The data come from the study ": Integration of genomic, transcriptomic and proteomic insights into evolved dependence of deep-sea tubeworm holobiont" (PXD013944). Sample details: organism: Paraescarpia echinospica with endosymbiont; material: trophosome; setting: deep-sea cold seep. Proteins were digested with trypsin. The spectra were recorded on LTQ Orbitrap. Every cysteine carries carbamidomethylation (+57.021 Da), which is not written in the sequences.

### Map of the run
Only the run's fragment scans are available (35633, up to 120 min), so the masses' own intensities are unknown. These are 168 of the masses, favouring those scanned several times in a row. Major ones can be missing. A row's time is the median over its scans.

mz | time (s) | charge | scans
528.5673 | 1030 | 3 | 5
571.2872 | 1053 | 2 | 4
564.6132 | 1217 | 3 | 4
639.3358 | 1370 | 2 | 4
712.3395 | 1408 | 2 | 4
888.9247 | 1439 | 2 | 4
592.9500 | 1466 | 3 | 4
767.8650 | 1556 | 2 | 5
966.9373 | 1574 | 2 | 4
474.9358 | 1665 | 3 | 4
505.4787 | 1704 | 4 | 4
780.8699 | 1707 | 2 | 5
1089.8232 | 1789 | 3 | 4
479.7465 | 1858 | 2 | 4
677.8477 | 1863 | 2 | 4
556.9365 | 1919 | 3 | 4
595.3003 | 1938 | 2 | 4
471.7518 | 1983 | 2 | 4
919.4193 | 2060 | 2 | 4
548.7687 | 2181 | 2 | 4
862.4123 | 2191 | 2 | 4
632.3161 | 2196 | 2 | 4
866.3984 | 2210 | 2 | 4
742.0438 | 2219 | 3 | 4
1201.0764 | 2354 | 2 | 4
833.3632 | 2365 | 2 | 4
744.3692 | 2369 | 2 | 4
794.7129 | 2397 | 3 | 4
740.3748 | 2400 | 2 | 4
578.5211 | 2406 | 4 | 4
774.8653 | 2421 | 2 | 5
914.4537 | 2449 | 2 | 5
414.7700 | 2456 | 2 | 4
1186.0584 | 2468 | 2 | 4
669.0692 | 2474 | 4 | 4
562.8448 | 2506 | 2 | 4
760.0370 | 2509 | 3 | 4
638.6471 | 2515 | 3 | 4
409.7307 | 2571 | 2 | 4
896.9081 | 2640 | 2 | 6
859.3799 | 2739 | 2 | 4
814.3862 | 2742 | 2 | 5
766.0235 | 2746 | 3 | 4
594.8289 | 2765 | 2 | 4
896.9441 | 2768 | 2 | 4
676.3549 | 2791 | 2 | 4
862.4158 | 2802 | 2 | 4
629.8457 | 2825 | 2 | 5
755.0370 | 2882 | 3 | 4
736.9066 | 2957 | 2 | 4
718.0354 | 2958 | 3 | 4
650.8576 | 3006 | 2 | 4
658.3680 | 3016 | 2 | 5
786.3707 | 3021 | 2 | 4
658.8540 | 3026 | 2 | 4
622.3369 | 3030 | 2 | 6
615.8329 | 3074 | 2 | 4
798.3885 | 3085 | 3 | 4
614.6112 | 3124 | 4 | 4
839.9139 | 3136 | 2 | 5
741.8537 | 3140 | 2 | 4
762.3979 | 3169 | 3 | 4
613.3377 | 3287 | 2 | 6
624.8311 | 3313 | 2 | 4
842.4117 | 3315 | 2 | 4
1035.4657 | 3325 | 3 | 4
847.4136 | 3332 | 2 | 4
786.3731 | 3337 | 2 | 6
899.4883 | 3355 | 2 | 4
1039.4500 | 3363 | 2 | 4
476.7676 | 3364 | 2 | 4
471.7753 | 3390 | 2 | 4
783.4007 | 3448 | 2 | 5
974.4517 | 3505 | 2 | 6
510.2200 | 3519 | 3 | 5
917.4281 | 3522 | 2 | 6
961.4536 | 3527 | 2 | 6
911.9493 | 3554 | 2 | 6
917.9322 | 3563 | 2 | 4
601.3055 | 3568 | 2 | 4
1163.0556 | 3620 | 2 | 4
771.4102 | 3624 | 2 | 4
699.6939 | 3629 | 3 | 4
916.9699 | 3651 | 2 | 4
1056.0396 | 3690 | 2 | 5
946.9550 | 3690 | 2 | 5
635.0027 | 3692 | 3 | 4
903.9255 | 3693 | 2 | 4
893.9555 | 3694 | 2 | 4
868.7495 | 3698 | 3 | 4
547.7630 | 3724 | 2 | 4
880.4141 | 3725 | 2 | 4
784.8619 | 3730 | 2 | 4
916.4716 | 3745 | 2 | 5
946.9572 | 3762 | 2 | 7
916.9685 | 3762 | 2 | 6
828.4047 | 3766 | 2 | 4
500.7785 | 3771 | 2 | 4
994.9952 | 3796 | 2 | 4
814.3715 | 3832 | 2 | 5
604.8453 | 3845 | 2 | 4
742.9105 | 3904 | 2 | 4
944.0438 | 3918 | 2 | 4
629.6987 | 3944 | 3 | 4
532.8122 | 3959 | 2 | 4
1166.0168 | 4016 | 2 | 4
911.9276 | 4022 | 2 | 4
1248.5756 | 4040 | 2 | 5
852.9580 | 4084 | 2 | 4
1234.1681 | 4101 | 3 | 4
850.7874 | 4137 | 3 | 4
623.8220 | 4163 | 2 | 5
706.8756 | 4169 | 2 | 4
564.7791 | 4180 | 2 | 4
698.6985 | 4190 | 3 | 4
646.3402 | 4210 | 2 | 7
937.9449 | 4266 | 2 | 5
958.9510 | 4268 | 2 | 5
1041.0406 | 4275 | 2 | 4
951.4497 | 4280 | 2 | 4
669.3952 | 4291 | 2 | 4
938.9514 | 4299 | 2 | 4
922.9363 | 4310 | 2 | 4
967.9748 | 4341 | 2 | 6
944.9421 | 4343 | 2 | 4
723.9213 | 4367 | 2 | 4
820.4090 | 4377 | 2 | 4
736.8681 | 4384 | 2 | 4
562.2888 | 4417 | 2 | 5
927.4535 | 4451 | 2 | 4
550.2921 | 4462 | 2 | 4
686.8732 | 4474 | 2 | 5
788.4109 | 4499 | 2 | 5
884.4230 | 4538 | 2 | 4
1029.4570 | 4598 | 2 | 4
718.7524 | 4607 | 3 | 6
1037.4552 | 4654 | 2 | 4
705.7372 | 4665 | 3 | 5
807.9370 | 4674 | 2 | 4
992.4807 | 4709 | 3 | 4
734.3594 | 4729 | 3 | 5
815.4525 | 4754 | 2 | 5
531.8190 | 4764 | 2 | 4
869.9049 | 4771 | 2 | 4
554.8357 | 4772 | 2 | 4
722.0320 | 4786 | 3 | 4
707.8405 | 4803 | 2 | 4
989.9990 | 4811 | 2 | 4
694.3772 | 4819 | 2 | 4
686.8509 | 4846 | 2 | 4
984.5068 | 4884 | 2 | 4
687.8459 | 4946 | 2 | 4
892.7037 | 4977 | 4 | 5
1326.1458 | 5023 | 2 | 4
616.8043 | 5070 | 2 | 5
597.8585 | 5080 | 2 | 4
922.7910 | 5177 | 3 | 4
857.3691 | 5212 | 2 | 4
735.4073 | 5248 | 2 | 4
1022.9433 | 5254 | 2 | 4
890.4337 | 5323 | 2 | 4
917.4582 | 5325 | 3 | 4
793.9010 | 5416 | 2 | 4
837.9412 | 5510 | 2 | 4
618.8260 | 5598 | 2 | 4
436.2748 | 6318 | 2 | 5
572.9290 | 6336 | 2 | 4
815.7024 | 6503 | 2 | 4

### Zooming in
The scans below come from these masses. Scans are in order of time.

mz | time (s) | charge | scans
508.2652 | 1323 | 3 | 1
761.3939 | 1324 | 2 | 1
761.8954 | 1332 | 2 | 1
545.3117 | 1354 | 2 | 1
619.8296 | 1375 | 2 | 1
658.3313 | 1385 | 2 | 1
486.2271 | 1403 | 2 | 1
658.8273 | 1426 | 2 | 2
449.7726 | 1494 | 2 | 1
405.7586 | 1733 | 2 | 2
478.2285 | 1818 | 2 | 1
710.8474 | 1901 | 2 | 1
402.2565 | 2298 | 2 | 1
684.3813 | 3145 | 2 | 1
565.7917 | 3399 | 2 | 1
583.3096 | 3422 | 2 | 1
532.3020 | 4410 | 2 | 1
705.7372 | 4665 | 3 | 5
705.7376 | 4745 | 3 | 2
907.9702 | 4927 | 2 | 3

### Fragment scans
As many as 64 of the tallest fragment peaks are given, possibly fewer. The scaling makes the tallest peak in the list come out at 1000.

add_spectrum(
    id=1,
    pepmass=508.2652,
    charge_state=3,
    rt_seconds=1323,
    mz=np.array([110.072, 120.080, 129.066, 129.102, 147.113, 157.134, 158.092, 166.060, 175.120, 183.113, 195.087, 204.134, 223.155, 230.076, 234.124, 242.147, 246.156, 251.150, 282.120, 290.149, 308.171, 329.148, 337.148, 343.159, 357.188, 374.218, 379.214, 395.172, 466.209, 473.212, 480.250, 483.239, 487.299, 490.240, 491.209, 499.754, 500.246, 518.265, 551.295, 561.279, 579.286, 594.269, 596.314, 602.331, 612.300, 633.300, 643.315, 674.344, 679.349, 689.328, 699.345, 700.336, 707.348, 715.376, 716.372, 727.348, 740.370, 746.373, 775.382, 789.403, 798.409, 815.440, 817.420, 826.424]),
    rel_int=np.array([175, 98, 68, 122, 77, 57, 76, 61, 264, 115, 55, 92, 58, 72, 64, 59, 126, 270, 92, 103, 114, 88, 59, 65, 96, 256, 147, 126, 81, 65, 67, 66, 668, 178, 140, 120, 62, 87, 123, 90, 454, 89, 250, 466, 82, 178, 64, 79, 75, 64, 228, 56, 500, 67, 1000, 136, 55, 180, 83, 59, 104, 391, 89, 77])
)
Suggested sequence: LHGAEAQVNDLQAR with an M+1 precursor (0.99)
Peak assignments: 716.372 -> y6 | 487.299 -> y4 | 707.348 -> b7 | 602.331 -> y5 | 579.286 -> b6 | 815.440 -> y7 | 251.150 -> b2 | 175.120 -> y1 | 374.218 -> y3 | 699.345 -> y6-NH3 | 490.240 -> b5-H2O | 110.072 -> imm(H) | 379.214 -> b4 | 246.156 -> y2 | 551.295 -> a6 | 308.171 -> b3 | 798.409 -> y7-NH3 | 290.149 -> b6 2+ | 357.188 -> y3-NH3 | 561.279 -> b6-H2O | 329.148 -> int(EAQ) | 674.344 -> b13 2+ | 158.092 -> y1-NH3 | 230.076 -> int(ND) | 129.066 -> int(GA) | 689.328 -> b7-H2O | 789.403 -> b8-NH3 | 223.155 -> a2 | 195.087 -> int(HG)

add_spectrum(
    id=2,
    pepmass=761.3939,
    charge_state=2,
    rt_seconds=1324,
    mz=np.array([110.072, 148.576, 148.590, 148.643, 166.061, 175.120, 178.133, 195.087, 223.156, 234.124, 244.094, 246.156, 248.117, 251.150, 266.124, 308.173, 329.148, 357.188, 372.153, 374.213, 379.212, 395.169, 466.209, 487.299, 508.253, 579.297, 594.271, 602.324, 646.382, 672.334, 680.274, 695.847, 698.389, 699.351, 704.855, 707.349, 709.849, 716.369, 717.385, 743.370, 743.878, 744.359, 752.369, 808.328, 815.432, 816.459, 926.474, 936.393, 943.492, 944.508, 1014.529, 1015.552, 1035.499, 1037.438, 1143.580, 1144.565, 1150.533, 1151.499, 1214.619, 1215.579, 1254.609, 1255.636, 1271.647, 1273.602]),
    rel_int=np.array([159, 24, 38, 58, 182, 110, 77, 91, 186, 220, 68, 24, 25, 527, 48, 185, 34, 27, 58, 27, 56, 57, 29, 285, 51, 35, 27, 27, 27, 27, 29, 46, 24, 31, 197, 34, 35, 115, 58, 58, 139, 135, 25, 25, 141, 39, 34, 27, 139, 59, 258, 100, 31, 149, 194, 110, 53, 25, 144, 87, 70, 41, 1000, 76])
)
Suggested sequence: LHGAEAQVNDLQAR (0.99)
Peak assignments: 1271.647 -> y12 | 251.150 -> b2 | 487.299 -> y4 | 1014.529 -> y9 | 704.855 -> y13 2+ | 1143.580 -> y10 | 223.156 -> a2 | 308.173 -> b3 | 110.072 -> imm(H) | 1214.619 -> y11 | 815.432 -> y7 | 943.492 -> y8 | 716.369 -> y6 | 175.120 -> y1 | 195.087 -> int(HG) | 1254.609 -> y12-NH3 | 395.169 -> int(HGAE) | 379.212 -> b4 | 508.253 -> b5 | 266.124 -> int(HGA) | 695.847 -> y13-H2O 2+ | 579.297 -> b6 | 329.148 -> int(EAQ) | 707.349 -> b7 | 926.474 -> y8-NH3 | 1035.499 -> b10 | 699.351 -> y6-NH3 | 374.213 -> y3 | 357.188 -> y3-NH3 | 602.324 -> y5 | 246.156 -> y2

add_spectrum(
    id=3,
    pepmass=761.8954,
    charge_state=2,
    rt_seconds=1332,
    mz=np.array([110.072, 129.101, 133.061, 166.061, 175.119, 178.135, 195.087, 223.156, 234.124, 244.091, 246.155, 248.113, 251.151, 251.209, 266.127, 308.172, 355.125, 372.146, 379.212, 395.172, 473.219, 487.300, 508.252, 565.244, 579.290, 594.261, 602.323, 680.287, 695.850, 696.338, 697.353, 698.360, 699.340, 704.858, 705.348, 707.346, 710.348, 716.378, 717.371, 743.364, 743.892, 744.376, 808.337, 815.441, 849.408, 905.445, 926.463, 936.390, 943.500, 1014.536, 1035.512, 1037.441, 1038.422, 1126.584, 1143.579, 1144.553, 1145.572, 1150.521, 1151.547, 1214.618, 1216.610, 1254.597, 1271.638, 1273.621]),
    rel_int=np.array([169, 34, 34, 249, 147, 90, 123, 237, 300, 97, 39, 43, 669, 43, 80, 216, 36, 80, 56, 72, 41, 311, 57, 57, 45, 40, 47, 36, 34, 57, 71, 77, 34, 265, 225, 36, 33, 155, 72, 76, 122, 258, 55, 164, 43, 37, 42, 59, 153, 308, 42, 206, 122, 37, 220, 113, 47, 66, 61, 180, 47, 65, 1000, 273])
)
Suggested sequence: LHGAEAQVNDLQAR with an M+1 precursor (0.99)
Peak assignments: 1271.638 -> y12 | 251.151 -> b2 | 487.300 -> y4 | 1014.536 -> y9 | 704.858 -> y13 2+ | 223.156 -> a2 | 1143.579 -> y10 | 308.172 -> b3 | 1214.618 -> y11 | 110.072 -> imm(H) | 815.441 -> y7 | 716.378 -> y6 | 943.500 -> y8 | 175.119 -> y1 | 195.087 -> int(HG) | 266.127 -> int(HGA) | 698.360 -> y6-H2O | 395.172 -> int(HGAE) | 1254.597 -> y12-NH3 | 696.338 -> y13-NH3 2+ | 508.252 -> b5 | 379.212 -> b4 | 602.323 -> y5 | 579.290 -> b6 | 926.463 -> y8-NH3 | 246.155 -> y2 | 707.346 -> b7 | 695.850 -> y13-H2O 2+ | 699.340 -> y6-NH3

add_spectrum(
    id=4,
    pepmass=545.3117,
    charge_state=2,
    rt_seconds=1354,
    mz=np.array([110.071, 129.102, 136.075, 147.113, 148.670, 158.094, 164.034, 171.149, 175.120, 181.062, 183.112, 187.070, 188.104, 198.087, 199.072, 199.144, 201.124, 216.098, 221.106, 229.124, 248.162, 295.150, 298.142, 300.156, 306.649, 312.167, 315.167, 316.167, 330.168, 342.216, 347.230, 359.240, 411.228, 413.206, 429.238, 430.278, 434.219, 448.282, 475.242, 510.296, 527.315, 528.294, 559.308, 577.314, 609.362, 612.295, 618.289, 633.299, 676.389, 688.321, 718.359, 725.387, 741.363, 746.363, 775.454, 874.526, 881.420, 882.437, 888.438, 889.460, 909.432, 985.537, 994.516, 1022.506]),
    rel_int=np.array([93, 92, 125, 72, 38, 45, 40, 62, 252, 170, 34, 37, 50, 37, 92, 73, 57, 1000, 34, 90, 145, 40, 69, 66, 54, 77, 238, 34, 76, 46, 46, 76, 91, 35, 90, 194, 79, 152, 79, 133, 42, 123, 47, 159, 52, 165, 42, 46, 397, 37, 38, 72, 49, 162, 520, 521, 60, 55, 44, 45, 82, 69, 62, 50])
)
Suggested sequence: SQVVVETVTK (0.99)
Peak assignments: 216.098 -> b2 | 874.526 -> y8 | 775.454 -> y7 | 676.389 -> y6 | 315.167 -> b3 | 577.314 -> y5 | 448.282 -> y4 | 248.162 -> y2 | 129.102 -> y1-H2O | 199.072 -> b2-NH3 | 429.238 -> int(VVET) | 330.168 -> int(VET) | 199.144 -> int(VV) | 725.387 -> b7-H2O | 147.113 -> y1 | 298.142 -> b3-NH3 | 171.149 -> int(VV-CO) | 201.124 -> int(TV) | 188.104 -> a2 | 559.308 -> y5-H2O | 347.230 -> y3 | 198.087 -> b2-H2O | 183.112 -> int(TV-H2O)
Likely also present: RNYPSQYLHYHR (3+), giving 175.120 -> y1 | 434.219 -> b3 | 475.242 -> y3 | 746.363 -> b6 | 1022.506 -> b8

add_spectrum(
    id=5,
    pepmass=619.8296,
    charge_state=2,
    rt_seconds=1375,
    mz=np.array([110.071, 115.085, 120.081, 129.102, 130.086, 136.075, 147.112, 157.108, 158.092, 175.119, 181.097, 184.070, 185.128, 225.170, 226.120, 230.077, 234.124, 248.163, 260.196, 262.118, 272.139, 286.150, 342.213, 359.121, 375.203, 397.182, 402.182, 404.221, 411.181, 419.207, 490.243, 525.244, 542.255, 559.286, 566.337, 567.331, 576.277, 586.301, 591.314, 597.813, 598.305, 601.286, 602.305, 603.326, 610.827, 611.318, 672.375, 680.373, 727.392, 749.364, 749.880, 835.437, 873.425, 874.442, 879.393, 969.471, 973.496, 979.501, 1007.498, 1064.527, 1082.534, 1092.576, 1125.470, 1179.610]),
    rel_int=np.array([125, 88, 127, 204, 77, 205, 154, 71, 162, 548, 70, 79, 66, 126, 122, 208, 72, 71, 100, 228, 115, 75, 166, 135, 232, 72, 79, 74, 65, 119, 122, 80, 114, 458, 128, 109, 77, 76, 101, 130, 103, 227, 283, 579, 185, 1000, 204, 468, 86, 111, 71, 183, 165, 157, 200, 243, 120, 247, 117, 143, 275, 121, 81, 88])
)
Suggested sequence: RISSDLYTAGR (0.99)
Peak assignments: 611.318 -> precursor-NH3 2+ | 175.119 -> y1 | 680.373 -> y6 | 559.286 -> b5 | 1082.534 -> y10 | 969.471 -> y9 | 136.075 -> imm(Y) | 672.375 -> b6 | 610.827 -> precursor-H2O 2+ | 835.437 -> b7 | 158.092 -> y1-NH3 | 1064.527 -> b10 | 1007.498 -> b9 | 542.255 -> b5-NH3 | 286.150 -> y3-NH3 | 404.221 -> y4 | 157.108 -> y1-H2O

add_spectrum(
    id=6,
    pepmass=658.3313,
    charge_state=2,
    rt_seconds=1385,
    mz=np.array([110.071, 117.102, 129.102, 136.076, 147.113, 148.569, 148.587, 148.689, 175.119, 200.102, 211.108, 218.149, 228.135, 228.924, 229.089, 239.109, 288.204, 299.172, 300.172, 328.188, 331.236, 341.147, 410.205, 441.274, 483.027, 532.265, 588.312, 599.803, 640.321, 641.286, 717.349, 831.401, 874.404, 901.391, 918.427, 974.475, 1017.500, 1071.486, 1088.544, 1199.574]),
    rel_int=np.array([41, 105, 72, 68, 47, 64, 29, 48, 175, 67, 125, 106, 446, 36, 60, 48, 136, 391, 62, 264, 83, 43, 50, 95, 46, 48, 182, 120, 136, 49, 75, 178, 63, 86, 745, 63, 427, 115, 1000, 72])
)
Suggested sequence: VQAVSNELNGER (0.90)
Peak assignments: 1088.544 -> y10 | 918.427 -> y8 | 228.135 -> b2 | 1017.500 -> y9 | 299.172 -> b3 | 588.312 -> y5 | 831.401 -> y7 | 175.119 -> y1 | 211.108 -> b2-NH3 | 599.803 -> y11-H2O 2+ | 901.391 -> y8-NH3 | 717.349 -> y6 | 1199.574 -> y11-NH3 | 200.102 -> int(QA)

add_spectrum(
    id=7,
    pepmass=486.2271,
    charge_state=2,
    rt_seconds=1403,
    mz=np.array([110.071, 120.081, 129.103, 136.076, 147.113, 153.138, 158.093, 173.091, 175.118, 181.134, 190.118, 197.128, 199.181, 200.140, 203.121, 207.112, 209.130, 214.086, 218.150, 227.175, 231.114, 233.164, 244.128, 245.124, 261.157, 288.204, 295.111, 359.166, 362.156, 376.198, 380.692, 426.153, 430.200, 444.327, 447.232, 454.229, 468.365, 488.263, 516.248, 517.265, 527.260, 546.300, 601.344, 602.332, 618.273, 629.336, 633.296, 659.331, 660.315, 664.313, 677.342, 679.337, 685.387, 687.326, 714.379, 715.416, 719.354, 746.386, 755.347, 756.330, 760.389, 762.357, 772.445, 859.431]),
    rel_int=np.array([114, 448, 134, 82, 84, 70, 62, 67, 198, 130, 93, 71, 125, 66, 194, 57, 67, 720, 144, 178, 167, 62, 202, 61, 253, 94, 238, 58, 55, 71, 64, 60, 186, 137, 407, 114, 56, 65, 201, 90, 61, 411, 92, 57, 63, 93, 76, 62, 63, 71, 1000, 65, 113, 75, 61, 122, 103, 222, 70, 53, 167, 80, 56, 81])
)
Suggested sequence: FM[Oxidation]MVANSR (0.99)
Peak assignments: 677.342 -> y6 | 120.081 -> imm(F) | 546.300 -> y5 | 447.232 -> y4 | 295.111 -> b2 | 175.118 -> y1 | 430.200 -> y4-NH3 | 231.114 -> b2-CH4SO | 454.229 -> precursor-CH4SO 2+ | 376.198 -> y3 | 660.315 -> y6-NH3 | 659.331 -> y6-H2O | 158.093 -> y1-NH3 | 245.124 -> y2-NH3 | 426.153 -> b3 | 359.166 -> y3-NH3 | 362.156 -> b3-CH4SO

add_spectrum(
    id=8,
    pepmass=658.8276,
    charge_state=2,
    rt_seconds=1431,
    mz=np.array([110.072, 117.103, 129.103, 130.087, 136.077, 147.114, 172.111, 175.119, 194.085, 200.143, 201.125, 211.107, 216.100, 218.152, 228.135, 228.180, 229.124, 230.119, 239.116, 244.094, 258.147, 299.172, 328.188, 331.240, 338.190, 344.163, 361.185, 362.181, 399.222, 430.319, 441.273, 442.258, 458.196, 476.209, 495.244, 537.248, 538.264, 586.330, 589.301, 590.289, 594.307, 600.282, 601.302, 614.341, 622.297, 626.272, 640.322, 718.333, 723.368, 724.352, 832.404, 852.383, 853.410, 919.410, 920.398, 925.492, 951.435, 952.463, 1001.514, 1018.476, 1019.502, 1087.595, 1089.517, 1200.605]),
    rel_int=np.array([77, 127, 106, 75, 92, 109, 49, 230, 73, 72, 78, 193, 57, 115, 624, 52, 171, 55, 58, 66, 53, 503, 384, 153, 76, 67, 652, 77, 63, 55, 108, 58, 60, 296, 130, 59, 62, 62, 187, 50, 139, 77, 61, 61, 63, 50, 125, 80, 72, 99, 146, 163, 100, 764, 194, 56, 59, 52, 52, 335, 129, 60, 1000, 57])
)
Compared with scan 6, this peptide measures about 0.99 Da heavier. Shared peaks include that scan's b2, b3 and y1. Moved by the same mass: scan 6's y5 to 589.301, y6 to 718.333, y8 to 919.410, y9 to 1018.476, y10 to 1089.517.
Suggested sequence: VQAVSNELN[Deamidated]GER (0.99)
Peak assignments: 1089.517 -> y10 | 919.410 -> y8 | 361.185 -> y3 | 228.135 -> b2 | 299.172 -> b3 | 1018.476 -> y9 | 476.209 -> y4 | 175.119 -> y1 | 211.107 -> b2-NH3 | 589.301 -> y5 | 718.333 -> y6 | 600.282 -> y11-H2O 2+ | 200.143 -> a2 | 244.094 -> int(NE) | 458.196 -> y4-H2O | 216.100 -> int(NE-CO) | 258.147 -> int(AVS)

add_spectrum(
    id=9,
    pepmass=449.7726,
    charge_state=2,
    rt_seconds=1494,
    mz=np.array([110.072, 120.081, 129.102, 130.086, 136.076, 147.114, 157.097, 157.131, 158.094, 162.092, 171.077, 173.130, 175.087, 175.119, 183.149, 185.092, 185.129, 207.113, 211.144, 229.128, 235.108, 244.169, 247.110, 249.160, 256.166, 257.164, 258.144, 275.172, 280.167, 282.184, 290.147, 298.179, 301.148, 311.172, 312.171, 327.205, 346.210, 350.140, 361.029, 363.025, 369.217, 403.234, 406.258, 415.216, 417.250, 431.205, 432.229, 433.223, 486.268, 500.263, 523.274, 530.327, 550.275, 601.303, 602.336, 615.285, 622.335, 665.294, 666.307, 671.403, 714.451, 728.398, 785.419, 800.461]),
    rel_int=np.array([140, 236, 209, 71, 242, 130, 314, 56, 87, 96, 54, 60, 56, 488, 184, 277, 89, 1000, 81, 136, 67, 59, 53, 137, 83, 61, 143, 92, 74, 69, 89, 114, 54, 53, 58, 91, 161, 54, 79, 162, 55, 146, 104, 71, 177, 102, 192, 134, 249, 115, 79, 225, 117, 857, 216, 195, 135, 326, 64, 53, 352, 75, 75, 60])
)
Suggested sequence: SPLALAAQK (0.99)
Peak assignments: 714.451 -> y7 | 157.097 -> a2 | 185.092 -> b2 | 530.327 -> y5 | 129.102 -> y1-H2O | 417.250 -> y4 | 346.210 -> y3 | 258.144 -> y2-NH3 | 147.114 -> y1 | 298.179 -> b3 | 406.258 -> y8 2+ | 275.172 -> y2 | 327.205 -> int(ALAA) | 256.166 -> int(ALA) | 280.167 -> b3-H2O | 130.086 -> y1-NH3 | 282.184 -> int(PLA) | 257.164 -> y2-H2O | 369.217 -> b4

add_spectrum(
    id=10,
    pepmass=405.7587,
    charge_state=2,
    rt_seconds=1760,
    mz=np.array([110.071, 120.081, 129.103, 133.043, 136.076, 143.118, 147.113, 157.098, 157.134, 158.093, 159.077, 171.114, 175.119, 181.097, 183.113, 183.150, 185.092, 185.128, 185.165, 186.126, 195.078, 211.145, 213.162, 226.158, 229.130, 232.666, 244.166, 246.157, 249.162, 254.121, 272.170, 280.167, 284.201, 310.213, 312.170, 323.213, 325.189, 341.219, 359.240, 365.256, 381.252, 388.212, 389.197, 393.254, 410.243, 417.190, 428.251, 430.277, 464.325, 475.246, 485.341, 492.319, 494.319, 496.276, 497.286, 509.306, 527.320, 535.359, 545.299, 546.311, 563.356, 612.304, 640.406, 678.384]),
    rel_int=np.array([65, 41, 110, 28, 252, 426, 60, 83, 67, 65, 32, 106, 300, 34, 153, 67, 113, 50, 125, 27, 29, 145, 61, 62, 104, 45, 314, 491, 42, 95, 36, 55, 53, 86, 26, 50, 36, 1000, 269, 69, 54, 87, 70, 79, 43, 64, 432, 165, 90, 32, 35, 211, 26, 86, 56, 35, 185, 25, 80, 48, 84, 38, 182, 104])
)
Suggested sequence: GLIVSPPK (0.99)
Peak assignments: 341.219 -> y3 | 428.251 -> y4 | 143.118 -> a2 | 244.166 -> y2 | 527.320 -> y5 | 640.406 -> y6 | 129.103 -> y1-H2O | 171.114 -> b2 | 365.256 -> b4-H2O | 226.158 -> y2-H2O | 147.113 -> y1 | 284.201 -> b3 | 410.243 -> y4-H2O | 509.306 -> y5-H2O

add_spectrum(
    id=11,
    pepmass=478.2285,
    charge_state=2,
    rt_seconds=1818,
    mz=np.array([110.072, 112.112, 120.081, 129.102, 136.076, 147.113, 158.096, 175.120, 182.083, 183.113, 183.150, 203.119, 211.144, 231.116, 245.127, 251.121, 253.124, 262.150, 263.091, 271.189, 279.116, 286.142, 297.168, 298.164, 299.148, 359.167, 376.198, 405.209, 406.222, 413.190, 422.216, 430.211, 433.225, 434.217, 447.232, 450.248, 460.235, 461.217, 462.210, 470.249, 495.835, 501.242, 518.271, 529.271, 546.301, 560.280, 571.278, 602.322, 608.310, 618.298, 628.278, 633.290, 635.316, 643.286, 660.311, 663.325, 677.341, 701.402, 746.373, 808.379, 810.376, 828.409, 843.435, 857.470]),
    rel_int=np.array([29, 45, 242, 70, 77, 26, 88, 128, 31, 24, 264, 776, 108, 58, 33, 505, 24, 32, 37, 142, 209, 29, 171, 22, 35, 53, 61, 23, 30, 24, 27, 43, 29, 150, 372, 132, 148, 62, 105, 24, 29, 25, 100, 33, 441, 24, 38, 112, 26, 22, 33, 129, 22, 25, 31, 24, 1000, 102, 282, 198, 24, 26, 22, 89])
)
Relative to scan 7, this peptide measures about 16.00 Da lighter. Shared peaks include scan 7's y1, y3, y4, y5 and y6. Shifted by that mass: scan 7's b2 to 279.116.
Suggested sequence: FMMVANSR (0.99)
Peak assignments: 677.341 -> y6 | 251.121 -> a2 | 546.301 -> y5 | 447.232 -> y4 | 120.081 -> imm(F) | 279.116 -> b2 | 808.379 -> y7 | 175.120 -> y1 | 376.198 -> y3 | 231.116 -> int(MV) | 359.167 -> y3-NH3 | 430.211 -> y4-NH3 | 263.091 -> int(MM) | 529.271 -> y5-NH3 | 245.127 -> y2-NH3 | 262.150 -> y2 | 660.311 -> y6-NH3

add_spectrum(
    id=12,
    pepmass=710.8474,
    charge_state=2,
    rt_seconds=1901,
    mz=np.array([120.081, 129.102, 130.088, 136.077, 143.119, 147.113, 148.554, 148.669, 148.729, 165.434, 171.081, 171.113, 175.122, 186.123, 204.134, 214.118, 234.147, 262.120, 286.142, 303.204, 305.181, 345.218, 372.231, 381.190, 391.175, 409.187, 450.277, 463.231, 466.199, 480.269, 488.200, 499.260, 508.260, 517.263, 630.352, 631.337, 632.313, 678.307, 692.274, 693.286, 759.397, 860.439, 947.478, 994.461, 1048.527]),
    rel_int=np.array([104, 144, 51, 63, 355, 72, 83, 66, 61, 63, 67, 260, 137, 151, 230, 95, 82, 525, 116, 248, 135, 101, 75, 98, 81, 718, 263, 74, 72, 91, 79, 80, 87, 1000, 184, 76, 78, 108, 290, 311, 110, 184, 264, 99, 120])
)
Suggested sequence: GLDSTSTEIPDASK (0.99)
Peak assignments: 517.263 -> y5 | 143.119 -> a2 | 947.478 -> y9 | 171.113 -> b2 | 860.439 -> y8 | 630.352 -> y6 | 129.102 -> y1-H2O | 305.181 -> y3 | 1048.527 -> y10 | 286.142 -> b3 | 759.397 -> y7 | 234.147 -> y2 | 499.260 -> y5-H2O | 147.113 -> y1 | 130.088 -> y1-NH3

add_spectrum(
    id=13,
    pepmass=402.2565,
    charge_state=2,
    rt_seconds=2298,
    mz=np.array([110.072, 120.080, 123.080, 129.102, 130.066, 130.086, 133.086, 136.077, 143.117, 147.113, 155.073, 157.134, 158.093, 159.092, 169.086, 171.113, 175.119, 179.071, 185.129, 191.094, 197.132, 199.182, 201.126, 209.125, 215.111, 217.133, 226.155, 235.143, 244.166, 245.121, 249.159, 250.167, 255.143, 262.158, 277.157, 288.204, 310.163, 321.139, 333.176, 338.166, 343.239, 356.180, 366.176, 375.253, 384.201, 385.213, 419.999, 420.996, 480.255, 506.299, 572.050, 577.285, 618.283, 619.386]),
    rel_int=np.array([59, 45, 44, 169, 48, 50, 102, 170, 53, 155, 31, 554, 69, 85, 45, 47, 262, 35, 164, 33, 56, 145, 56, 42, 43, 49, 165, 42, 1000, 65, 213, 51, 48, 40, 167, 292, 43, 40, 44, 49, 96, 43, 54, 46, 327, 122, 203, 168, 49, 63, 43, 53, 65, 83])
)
Suggested sequence: ALLYVPK (0.98)
Peak assignments: 244.166 -> y2 | 157.134 -> a2 | 136.077 -> imm(Y) | 129.102 -> y1-H2O | 226.155 -> y2-H2O | 185.129 -> b2 | 147.113 -> y1 | 343.239 -> y3 | 619.386 -> y5 | 506.299 -> y4 | 130.086 -> y1-NH3

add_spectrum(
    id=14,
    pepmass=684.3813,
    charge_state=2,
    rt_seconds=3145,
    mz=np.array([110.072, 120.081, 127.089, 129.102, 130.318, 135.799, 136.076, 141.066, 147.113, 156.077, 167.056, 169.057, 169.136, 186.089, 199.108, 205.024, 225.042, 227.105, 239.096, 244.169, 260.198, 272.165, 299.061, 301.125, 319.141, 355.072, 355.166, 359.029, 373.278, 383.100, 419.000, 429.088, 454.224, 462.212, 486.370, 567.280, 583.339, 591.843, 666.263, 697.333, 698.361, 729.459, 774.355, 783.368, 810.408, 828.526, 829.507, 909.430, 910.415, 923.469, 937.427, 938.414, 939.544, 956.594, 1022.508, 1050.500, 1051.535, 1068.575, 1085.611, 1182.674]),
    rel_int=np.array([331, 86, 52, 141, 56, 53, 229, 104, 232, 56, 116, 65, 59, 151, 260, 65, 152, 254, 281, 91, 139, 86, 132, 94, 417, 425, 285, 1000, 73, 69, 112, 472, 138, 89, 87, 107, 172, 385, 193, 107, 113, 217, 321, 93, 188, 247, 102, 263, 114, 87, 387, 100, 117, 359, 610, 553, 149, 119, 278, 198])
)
Suggested sequence: ANPEQVNELLLK (0.99)
Peak assignments: 591.843 -> y10 2+ | 956.594 -> y8 | 355.166 -> int(PEQ) | 1085.611 -> y9 | 828.526 -> y7 | 147.113 -> y1 | 729.459 -> y6 | 1182.674 -> y10 | 583.339 -> y10-NH3 2+ | 186.089 -> b2 | 129.102 -> y1-H2O | 260.198 -> y2 | 1068.575 -> y9-NH3 | 939.544 -> y8-NH3 | 486.370 -> y4 | 373.278 -> y3 | 169.057 -> b2-NH3

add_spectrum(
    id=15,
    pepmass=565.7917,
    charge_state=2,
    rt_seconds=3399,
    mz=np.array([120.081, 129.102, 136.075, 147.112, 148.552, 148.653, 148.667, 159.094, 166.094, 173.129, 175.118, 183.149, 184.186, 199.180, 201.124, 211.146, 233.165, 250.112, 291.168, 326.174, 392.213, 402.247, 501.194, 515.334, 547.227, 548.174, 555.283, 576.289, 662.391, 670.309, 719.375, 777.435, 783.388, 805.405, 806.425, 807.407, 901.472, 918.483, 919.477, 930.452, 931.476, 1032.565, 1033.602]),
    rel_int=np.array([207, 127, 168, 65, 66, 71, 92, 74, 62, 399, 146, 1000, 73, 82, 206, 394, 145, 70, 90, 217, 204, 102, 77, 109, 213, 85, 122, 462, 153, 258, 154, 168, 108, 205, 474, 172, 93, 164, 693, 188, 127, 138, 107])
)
Suggested sequence: SLFLDYTGSK (0.99)
Peak assignments: 173.129 -> a2 | 670.309 -> y6 | 120.081 -> imm(F) | 201.124 -> b2 | 392.213 -> y4 | 930.452 -> y8 | 136.075 -> imm(Y) | 129.102 -> y1-H2O | 555.283 -> y5 | 783.388 -> y7 | 291.168 -> y3 | 147.112 -> y1

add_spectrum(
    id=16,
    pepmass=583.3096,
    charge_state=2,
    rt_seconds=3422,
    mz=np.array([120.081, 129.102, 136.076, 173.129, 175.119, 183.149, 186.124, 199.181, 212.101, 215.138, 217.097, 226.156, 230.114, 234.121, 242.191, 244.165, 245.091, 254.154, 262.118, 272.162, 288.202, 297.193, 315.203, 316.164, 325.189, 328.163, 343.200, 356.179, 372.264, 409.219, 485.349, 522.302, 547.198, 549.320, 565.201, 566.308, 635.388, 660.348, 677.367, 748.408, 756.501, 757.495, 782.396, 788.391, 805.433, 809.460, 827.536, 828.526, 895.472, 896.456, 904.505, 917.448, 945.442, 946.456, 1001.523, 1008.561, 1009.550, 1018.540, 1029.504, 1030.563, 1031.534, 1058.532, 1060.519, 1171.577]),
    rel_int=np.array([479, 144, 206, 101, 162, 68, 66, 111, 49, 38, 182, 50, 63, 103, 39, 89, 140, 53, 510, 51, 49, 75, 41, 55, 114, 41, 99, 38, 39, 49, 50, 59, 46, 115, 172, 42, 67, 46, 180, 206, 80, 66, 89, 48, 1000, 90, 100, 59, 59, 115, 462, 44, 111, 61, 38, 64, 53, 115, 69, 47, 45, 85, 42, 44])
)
Suggested sequence: FNVGAQNFLR (0.99)
Peak assignments: 805.433 -> y7 | 262.118 -> b2 | 120.081 -> imm(F) | 904.505 -> y8 | 748.408 -> y6 | 677.367 -> y5 | 175.119 -> y1 | 245.091 -> b2-NH3 | 549.320 -> y4 | 1018.540 -> y9 | 234.121 -> a2 | 288.202 -> y2 | 788.391 -> y7-NH3 | 660.348 -> y5-NH3 | 1001.523 -> y9-NH3

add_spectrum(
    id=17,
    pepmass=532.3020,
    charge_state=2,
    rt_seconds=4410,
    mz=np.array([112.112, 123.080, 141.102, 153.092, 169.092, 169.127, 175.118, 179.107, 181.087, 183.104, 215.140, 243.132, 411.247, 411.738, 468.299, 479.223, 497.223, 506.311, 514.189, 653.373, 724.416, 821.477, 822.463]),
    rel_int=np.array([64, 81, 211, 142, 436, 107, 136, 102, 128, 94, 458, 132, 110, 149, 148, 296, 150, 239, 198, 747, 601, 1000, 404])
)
Suggested sequence: LEPAFAIFR (0.99)
Peak assignments: 821.477 -> y7 | 653.373 -> y5 | 724.416 -> y6 | 215.140 -> a2 | 506.311 -> y4 | 175.118 -> y1 | 243.132 -> b2

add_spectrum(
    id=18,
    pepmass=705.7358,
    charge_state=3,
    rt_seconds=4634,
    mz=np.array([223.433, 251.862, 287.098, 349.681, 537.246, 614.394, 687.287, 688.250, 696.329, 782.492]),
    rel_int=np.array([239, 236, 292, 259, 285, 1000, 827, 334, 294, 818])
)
Suggested sequence: ILLDHLVDGNELPAPGTVIK with an M+1 precursor (0.40)
Peak assignments: 614.394 -> y6 | 782.492 -> y8 | 287.098 -> int(DGN)

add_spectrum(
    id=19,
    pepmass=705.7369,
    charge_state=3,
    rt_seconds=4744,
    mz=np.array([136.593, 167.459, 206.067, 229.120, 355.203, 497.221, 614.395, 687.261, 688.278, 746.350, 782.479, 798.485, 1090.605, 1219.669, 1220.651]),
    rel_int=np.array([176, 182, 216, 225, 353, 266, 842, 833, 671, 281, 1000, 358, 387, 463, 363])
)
Suggested sequence: ILLDHLVDGNELPAPGTVIK with an M+1 precursor (0.60)
Peak assignments: 782.479 -> y8 | 614.395 -> y6 | 1090.605 -> b10

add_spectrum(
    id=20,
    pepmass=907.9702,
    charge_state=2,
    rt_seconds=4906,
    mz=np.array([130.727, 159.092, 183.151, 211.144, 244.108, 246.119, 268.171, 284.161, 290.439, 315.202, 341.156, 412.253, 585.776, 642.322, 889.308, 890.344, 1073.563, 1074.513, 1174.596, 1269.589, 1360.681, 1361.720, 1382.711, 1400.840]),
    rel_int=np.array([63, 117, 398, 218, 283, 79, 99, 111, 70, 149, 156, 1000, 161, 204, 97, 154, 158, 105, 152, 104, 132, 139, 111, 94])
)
Suggested sequence: GWPIWTYQEQLPPAK with an M+1 precursor (0.99)
Peak assignments: 412.253 -> y4 | 244.108 -> b2 | 211.144 -> int(PI) | 1073.563 -> y9 | 341.156 -> b3 | 1174.596 -> y10 | 315.202 -> y3 | 1360.681 -> y11 | 159.092 -> imm(W)

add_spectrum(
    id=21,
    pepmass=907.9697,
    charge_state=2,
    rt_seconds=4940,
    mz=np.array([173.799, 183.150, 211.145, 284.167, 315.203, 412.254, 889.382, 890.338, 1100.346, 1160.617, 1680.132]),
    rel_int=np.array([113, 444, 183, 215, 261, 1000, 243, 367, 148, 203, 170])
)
Suggested sequence: GWPIWTYQEQLPPAK with an M+1 precursor (0.60)
Peak assignments: 412.254 -> y4 | 315.203 -> y3

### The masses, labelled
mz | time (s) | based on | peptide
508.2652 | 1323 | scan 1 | LHGAEAQVNDLQAR with an M+1 precursor
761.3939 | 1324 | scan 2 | LHGAEAQVNDLQAR
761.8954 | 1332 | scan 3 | LHGAEAQVNDLQAR with an M+1 precursor
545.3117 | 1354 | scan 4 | SQVVVETVTK
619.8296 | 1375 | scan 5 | RISSDLYTAGR
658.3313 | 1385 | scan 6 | VQAVSNELNGER
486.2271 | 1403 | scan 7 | FM[Oxidation]MVANSR
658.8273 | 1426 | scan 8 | VQAVSNELN[Deamidated]GER
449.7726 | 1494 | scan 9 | SPLALAAQK
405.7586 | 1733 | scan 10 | GLIVSPPK
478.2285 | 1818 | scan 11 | FMMVANSR
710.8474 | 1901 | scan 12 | GLDSTSTEIPDASK
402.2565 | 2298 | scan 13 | ALLYVPK
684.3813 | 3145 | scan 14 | ANPEQVNELLLK
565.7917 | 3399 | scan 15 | SLFLDYTGSK
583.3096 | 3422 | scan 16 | FNVGAQNFLR
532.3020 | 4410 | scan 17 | LEPAFAIFR
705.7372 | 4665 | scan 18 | ILLDHLVDGNELPAPGTVIK with an M+1 precursor (only a guess)
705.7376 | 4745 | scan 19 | ILLDHLVDGNELPAPGTVIK with an M+1 precursor (uncertain)
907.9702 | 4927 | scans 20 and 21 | GWPIWTYQEQLPPAK with an M+1 precursor